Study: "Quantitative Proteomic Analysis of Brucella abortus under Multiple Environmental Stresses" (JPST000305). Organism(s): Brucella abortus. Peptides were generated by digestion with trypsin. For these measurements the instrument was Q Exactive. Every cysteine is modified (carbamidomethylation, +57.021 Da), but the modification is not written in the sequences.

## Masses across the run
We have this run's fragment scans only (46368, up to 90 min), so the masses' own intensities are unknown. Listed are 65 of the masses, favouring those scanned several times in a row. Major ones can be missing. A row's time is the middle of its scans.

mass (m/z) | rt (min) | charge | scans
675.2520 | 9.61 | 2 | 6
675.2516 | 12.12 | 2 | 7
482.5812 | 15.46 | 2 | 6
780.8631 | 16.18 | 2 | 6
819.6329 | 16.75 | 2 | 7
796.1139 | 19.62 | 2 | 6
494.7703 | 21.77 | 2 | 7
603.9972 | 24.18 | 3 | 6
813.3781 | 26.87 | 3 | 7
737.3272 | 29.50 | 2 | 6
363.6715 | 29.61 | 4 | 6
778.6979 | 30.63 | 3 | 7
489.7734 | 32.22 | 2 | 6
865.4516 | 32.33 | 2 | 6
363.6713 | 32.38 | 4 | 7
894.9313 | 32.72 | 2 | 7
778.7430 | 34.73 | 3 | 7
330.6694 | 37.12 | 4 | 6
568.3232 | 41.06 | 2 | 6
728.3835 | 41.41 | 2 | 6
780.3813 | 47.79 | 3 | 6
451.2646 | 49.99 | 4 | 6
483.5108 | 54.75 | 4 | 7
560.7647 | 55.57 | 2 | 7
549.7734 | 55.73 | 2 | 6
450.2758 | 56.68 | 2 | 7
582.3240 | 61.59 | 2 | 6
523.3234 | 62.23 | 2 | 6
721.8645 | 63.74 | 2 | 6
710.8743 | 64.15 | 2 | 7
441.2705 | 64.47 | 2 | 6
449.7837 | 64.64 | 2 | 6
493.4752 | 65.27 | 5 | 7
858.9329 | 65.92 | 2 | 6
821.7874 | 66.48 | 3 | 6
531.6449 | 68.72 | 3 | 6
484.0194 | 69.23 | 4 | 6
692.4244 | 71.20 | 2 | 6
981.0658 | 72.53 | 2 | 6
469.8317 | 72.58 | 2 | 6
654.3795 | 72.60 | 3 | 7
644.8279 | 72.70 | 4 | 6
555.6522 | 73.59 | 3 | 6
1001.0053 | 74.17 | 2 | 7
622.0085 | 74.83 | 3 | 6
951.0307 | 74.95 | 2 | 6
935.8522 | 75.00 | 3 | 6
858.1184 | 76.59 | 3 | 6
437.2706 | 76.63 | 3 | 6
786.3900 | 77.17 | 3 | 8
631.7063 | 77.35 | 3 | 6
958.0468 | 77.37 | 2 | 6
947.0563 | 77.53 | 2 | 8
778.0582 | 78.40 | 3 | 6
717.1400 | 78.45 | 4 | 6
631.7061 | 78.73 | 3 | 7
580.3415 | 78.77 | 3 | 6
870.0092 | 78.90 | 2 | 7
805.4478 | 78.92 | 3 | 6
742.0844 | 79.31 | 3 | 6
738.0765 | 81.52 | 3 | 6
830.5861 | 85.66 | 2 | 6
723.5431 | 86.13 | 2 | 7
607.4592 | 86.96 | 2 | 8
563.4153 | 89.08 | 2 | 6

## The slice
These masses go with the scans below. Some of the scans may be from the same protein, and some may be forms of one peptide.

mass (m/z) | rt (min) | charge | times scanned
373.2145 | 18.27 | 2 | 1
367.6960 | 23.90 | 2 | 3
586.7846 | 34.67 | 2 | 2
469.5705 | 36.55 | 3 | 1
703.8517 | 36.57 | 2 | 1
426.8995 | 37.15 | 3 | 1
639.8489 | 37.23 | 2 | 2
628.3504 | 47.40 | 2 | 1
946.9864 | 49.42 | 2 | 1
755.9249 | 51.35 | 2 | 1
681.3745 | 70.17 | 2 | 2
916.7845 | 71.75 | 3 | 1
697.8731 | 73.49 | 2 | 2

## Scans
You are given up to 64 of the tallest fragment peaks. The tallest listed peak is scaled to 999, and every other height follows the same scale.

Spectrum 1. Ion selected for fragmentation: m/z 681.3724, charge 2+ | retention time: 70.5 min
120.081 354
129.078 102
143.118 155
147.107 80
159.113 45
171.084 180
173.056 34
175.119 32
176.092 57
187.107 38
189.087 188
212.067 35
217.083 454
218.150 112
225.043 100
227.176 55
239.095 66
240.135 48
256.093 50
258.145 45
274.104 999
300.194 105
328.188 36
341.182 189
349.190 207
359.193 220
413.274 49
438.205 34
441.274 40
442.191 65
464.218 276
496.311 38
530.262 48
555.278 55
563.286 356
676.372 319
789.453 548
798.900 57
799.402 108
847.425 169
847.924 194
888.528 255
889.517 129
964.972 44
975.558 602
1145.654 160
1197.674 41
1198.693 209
Marked peaks:
* 218.150 = y2 +AK
* 349.190 = y3 +M
* 464.218 = y4 +D
* 563.286 = y5 +V
* 676.372 = y6 +I
* 789.453 = y7 +L
* 888.528 = y8 +V
* 975.558 = y9 +S
* 1145.654 = y11 +GL
* 217.083 = b2 +TD
* 274.104 = b3 +G
* 256.093 = b3-18
* 555.278 = b6-18
* 189.087 = a2
* 159.113 = internal SV-28
* 173.056 = internal DG
* 187.107 = internal SV
* 227.176 = internal LI
* 240.135 = internal GLS-18
* 258.145 = internal GLS
* 300.194 = internal LSV
* 328.188 = internal IVD
* 413.274 = internal LSVL
* 441.274 = internal LIVD
Candidate: TDGLSVLIVDMAK
Confidence: high

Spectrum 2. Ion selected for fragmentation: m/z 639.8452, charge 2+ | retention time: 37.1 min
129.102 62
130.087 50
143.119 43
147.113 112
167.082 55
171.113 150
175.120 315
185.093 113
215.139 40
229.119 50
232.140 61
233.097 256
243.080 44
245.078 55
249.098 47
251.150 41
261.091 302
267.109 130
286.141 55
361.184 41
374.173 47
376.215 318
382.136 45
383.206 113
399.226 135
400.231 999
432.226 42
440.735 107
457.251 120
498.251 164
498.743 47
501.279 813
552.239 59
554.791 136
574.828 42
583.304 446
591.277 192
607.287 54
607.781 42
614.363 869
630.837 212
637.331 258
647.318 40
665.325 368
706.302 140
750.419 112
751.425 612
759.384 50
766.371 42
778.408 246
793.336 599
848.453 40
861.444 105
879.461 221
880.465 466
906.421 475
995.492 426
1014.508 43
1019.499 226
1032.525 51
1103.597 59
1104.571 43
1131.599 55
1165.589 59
Marked peaks:
* 175.120 = y1 +R
* 400.231 = y3 +PQ
* 501.279 = y4 +T
* 614.363 = y5 +L
* 751.425 = y6 +H
* 376.215 = y6^2
* 880.465 = y7 +E
* 440.735 = y7^2
* 995.492 = y8 +D
* 498.251 = y8^2
* 554.791 = y9^2 +L
* 1165.589 = y10 +G
* 583.304 = y10^2
* 171.113 = b2 +LG
* 399.226 = b4 +LD
* 665.325 = b6 +EH
* 778.408 = b7 +L
* 879.461 = b8 +T
* 1104.571 = b10 +PQ
* 383.206 = y3-17
* 432.226 = y7-17^2
* 647.318 = b6-18
* 861.444 = b8-18
* 143.119 = a2
* 637.331 = a6
* 750.419 = a7
* 630.837 = parent-18^2
* 215.139 = internal LT
* 229.119 = internal LD
* 245.078 = internal DE
* 249.098 = internal EH-18
* 251.150 = internal HL
* 267.109 = internal EH
* 286.141 = internal GLD
* 382.136 = internal DEH
Candidate: LGLDEHLTPQR
Confidence: high

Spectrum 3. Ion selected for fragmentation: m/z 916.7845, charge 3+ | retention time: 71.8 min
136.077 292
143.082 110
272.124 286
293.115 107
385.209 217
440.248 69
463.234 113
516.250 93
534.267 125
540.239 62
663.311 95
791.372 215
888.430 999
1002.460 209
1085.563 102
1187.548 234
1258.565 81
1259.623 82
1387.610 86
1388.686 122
Marked peaks:
* 463.234 = y4
* 534.267 = y5 +A
* 663.311 = y6 +E
* 791.372 = y8 +GA
* 888.430 = y9 +P
* 1002.460 = y10 +N
* 1187.548 = y12 +GQ
* 1258.565 = y13 +A
* 1387.610 = y14 +E
* 143.082 = b2 +AA
* 272.124 = b3 +E
* 385.209 = b4 +L
* 516.250 = b5 +M
* 1085.563 = b11
* 293.115 = internal YE
* 540.239 = internal PGAEAN
* 136.077 = imm. Y
Candidate: AAELMVQSALALYEAGQNPGAEANMAK
Confidence: high

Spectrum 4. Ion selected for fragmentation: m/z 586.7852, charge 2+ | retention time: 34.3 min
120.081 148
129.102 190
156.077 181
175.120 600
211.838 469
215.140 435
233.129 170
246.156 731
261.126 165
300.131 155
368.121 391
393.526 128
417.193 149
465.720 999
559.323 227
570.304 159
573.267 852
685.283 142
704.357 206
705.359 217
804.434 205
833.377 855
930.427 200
Marked peaks:
* 175.120 = y1 +R
* 246.156 = y2 +A
* 573.267 = y5 +PDD
* 833.377 = y7 +PY
* 417.193 = y7^2
* 930.427 = y8 +P
* 465.720 = y8^2
* 215.140 = a2
* 233.129 = internal PY-28
* 261.126 = internal PY
* 685.283 = internal PPYPDD
Candidate: ELPPYPDDAR
Confidence: high

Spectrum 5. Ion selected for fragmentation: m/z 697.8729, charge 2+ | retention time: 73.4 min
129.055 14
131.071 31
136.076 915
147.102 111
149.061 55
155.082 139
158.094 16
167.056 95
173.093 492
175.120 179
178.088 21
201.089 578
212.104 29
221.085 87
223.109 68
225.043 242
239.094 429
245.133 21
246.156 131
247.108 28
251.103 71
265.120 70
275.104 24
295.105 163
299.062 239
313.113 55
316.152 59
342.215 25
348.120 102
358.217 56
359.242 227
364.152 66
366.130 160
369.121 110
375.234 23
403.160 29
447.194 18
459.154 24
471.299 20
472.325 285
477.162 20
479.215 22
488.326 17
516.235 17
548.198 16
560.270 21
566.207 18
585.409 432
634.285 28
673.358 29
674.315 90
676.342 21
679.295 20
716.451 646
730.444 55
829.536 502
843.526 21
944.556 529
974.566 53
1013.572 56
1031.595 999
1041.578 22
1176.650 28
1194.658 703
Marked peaks:
* 175.120 = y1 +R
* 246.156 = y2 +A
* 359.242 = y3 +L
* 472.325 = y4 +L
* 585.409 = y5 +L
* 716.451 = y6 +M
* 829.536 = y7 +L
* 944.556 = y8 +D
* 1031.595 = y9 +S
* 1194.658 = y10 +Y
* 201.089 = b2 +AE
* 364.152 = b3 +Y
* 566.207 = b5 +SD
* 679.295 = b6 +L
* 158.094 = y1-17
* 342.215 = y3-17
* 1176.650 = y10-18
* 548.198 = b5-18
* 173.093 = a2
* 223.109 = internal YS-28
* 245.133 = internal LM
* 251.103 = internal YS
* 316.152 = internal SDL
* 348.120 = internal YSD-18
* 358.217 = internal LML
* 366.130 = internal YSD
* 447.194 = internal SDLM
* 471.299 = internal LMLL
* 479.215 = internal YSDL
* 136.076 = imm. Y
Candidate: AEYSDLMLLLAR
Confidence: high

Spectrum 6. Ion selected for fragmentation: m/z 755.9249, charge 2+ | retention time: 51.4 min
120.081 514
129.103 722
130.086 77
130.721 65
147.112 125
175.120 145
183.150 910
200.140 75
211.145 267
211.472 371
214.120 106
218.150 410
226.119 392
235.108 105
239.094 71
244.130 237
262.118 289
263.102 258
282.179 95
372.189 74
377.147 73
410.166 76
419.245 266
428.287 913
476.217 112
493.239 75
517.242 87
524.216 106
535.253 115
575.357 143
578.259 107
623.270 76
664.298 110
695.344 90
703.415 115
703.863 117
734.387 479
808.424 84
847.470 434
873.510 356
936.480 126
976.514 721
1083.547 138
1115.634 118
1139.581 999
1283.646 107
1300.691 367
Marked peaks:
* 147.112 = y1 +K
* 218.150 = y2 +A
* 428.287 = y4 +PI
* 575.357 = y5 +F
* 703.415 = y6 +Q
* 873.510 = y8 +GI
* 1115.634 = y10 +NQ
* 1300.691 = y12 +GQ
* 211.145 = b2 +PI
* 695.344 = b7
* 808.424 = b8 +I
* 936.480 = b9 +Q
* 1083.547 = b10 +F
* 129.103 = y1-18
* 130.086 = y1-17
* 200.140 = y2-18
* 493.239 = b5-17
* 183.150 = a2
* 282.179 = internal PIA
* 120.081 = imm. F
Candidate: PIGQNQGIQFPIAK
Confidence: high

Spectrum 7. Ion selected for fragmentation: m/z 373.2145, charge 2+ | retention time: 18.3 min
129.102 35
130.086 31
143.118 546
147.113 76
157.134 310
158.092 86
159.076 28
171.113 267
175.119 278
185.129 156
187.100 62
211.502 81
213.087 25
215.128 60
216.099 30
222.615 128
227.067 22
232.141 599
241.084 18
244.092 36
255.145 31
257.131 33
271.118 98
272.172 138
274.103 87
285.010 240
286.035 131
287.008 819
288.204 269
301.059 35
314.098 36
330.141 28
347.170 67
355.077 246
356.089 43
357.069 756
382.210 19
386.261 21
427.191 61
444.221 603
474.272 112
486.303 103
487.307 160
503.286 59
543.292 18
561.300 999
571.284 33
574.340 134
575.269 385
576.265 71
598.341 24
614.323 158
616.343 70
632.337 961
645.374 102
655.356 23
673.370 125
Marked peaks:
* 175.119 = y1 +R
* 288.204 = y2 +L
* 474.272 = y4 +GE
* 561.300 = y5 +S
* 632.337 = y6 +A
* 185.129 = b2 +IA
* 158.092 = y1-17
* 543.292 = y5-18
* 614.323 = y6-18
* 157.134 = a2
* 216.099 = internal ASG
* 274.103 = internal SGE
Candidate: IASGELR
Confidence: fairly high

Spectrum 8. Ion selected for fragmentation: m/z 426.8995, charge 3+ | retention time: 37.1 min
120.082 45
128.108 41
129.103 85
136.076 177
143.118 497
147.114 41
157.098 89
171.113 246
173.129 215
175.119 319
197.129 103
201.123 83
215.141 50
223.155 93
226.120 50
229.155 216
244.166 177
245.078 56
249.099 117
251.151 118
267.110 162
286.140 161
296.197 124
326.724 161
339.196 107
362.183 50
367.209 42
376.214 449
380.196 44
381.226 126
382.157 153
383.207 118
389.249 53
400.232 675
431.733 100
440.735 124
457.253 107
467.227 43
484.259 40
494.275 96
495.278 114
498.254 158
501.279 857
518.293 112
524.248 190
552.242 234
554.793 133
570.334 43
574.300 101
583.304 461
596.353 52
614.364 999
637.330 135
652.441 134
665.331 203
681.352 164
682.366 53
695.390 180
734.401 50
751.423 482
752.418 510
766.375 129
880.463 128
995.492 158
The same neutral mass as scan 2, at another charge and at about the same time. The peaks in common include that scan's y6, y6^2, y7, y7^2, y8, y8^2, y9^2 and y10^2.
Marked peaks:
* 175.119 = y1 +R
* 400.232 = y3 +PQ
* 501.279 = y4 +T
* 614.364 = y5 +L
* 751.423 = y6 +H
* 376.214 = y6^2
* 880.463 = y7 +E
* 440.735 = y7^2
* 995.492 = y8 +D
* 498.254 = y8^2
* 554.793 = y9^2 +L
* 583.304 = y10^2 +G
* 171.113 = b2 +LG
* 665.331 = b6
* 383.207 = y3-17
* 596.353 = y5-18
* 734.401 = y6-17
* 367.209 = y6-18^2
* 431.733 = y7-18^2
* 574.300 = y10-18^2
* 143.118 = a2
* 637.330 = a6
* 197.129 = internal LT-18
* 215.141 = internal LT
* 223.155 = internal HL-28
* 226.120 = internal PQ
* 245.078 = internal DE
* 249.099 = internal EH-18
* 251.151 = internal HL
* 267.110 = internal EH
* 286.140 = internal GLD
* 362.183 = internal EHL-18
* 380.196 = internal EHL
Candidate: LGLDEHLTPQR
Confidence: high

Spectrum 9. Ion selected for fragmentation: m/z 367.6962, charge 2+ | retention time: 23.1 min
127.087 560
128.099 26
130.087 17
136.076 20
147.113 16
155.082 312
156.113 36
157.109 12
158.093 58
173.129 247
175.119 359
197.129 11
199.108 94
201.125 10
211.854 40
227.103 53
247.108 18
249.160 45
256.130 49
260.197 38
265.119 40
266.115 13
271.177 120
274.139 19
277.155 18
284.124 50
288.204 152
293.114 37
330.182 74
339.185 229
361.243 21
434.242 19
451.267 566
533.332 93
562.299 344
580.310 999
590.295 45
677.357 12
Marked peaks: no assignments
Candidate: unidentified

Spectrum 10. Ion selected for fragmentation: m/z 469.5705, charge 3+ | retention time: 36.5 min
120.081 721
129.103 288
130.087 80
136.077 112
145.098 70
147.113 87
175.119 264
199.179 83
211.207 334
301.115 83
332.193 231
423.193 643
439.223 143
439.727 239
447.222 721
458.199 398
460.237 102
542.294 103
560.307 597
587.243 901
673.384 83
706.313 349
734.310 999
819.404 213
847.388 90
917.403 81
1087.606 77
Marked peaks:
* 147.113 = y1 +K
* 332.193 = y3 +GQ
* 447.222 = y4 +N(deam)
* 560.307 = y5 +I
* 673.384 = y6 +I
* 458.199 = b4
* 587.243 = b5 +E
* 734.310 = b6 +F
* 847.388 = b7 +I
* 129.103 = y1-18
* 130.087 = y1-17
* 706.313 = a6
* 819.404 = a7
* 301.115 = internal N(deam)GQ
* 120.081 = imm. F
Candidate: REGDEFIIN(deam)GQK
Confidence: high

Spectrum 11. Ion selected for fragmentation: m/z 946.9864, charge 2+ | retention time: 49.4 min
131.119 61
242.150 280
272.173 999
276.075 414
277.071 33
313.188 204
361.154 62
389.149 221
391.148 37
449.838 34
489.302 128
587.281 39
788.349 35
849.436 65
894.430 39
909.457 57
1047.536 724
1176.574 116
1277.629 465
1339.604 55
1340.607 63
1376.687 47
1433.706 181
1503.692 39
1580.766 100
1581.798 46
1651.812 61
Marked peaks:
* 489.302 = y5
* 849.436 = y9
* 1047.536 = y11 +PT
* 1176.574 = y12 +E
* 1277.629 = y13 +T
* 1376.687 = y14 +V
* 1433.706 = y15 +G
* 1580.766 = y16 +F
* 1651.812 = y17 +A
* 242.150 = b2 +LQ
* 313.188 = b3 +A
Candidate: LQAFGVTEPTSGTDTGALK
Confidence: high

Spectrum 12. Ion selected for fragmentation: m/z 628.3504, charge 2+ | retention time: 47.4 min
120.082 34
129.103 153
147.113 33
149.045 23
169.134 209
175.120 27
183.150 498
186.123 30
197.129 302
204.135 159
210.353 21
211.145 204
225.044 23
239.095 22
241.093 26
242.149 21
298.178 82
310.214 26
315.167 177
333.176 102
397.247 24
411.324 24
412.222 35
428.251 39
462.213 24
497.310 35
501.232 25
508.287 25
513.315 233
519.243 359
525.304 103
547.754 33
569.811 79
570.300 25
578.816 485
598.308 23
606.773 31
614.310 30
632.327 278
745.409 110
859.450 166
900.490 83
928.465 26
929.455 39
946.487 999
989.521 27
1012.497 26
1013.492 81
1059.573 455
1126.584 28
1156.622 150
Marked peaks:
* 147.113 = y1 +K
* 204.135 = y2 +G
* 333.176 = y3 +E
* 519.243 = y5 +GE
* 632.327 = y6 +I
* 745.409 = y7 +L
* 859.450 = y8 +N
* 946.487 = y9 +S
* 1059.573 = y10 +I
* 1156.622 = y11 +P
* 578.816 = y11^2
* 197.129 = b2 +VP
* 310.214 = b3 +I
* 397.247 = b4 +S
* 129.103 = y1-18
* 186.123 = y2-18
* 315.167 = y3-18
* 501.232 = y5-18
* 614.310 = y6-18
* 928.465 = y9-18
* 929.455 = y9-17
* 569.811 = y11-18^2
* 570.300 = y11-17^2
* 169.134 = a2
* 183.150 = internal PI-28
* 211.145 = internal PI
* 298.178 = internal PIS
* 412.222 = internal PISN
* 428.251 = internal ISNL
* 525.304 = internal PISNL
Candidate: VPISNLIGEEGK
Confidence: high

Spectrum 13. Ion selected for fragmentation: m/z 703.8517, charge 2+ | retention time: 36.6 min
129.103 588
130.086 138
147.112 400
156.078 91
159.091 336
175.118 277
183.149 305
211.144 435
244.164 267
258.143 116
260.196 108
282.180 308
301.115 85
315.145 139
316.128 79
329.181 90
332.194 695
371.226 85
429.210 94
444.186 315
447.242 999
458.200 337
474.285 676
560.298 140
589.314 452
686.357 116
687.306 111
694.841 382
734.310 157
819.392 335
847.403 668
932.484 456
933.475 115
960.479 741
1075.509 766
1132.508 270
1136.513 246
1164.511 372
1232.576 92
The same neutral mass as scan 10, in a different charge state and at about the same time. Shared peaks include scan 10's b4, b6, b7, y1, y3 and y5.
Marked peaks:
* 147.112 = y1 +K
* 332.194 = y3 +GQ
* 560.298 = y5 +IN(deam)
* 458.200 = b4
* 734.310 = b6 +EF
* 847.403 = b7 +I
* 960.479 = b8 +I
* 1075.509 = b9 +N(deam)
* 1132.508 = b10 +G
* 129.103 = y1-18
* 130.086 = y1-17
* 258.143 = y2-17
* 429.210 = y4-18
* 932.484 = y8-17
* 1232.576 = y11-18
* 694.841 = parent-18^2
* 301.115 = internal N(deam)GQ
Candidate: REGDEFIIN(deam)GQK
Confidence: high

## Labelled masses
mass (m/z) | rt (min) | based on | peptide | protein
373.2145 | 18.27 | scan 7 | IASGELR | Acyl-CoA dehydrogenase family protein (Q578S6)
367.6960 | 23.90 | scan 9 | not assigned | -
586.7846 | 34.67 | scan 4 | ELPPYPDDAR | Fe-S metabolism associated domain-containing protein (Q57EG0)
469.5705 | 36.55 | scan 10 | REGDEFIIN(deam)GQK | Acyl-CoA dehydrogenase family protein (Q578S6)
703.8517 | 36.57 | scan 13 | REGDEFIIN(deam)GQK | Acyl-CoA dehydrogenase family protein (Q578S6)
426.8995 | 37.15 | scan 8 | LGLDEHLTPQR | Fe-S metabolism associated domain-containing protein (Q57EG0)
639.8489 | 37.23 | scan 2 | LGLDEHLTPQR | Fe-S metabolism associated domain-containing protein (Q57EG0)
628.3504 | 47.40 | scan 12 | VPISNLIGEEGK | Acyl-CoA dehydrogenase family protein (Q578S6)
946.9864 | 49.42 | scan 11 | LQAFGVTEPTSGTDTGALK | Acyl-CoA dehydrogenase family protein (Q578S6)
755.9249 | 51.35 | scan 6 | PIGQNQGIQFPIAK | Acyl-CoA dehydrogenase family protein (Q578S6)
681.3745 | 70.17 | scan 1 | TDGLSVLIVDMAK | Acyl-CoA dehydrogenase family protein (Q578S6)
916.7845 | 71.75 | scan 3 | AAELMVQSALALYEAGQNPGAEANMAK | Acyl-CoA dehydrogenase family protein (Q578S6)
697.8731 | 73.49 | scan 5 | AEYSDLMLLLAR | Acyl-CoA dehydrogenase family protein (Q578S6)

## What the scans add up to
- Scans 1, 3, 5, 6, 7, 10, 11, 12 and 13: 8 peptides of Acyl-CoA dehydrogenase family protein (BruAb2_0433, Q578S6). These scans cover residues 113-138, 143-154, 160-171, 182-194, 223-234, 278-291 and 298-324 of its 388 residues.
- Scans 2, 4 and 8: 2 peptides of Fe-S metabolism associated domain-containing protein (BruAb1_0596, Q57EG0). These scans cover residues 31-40 and 109-119 of its 141 residues.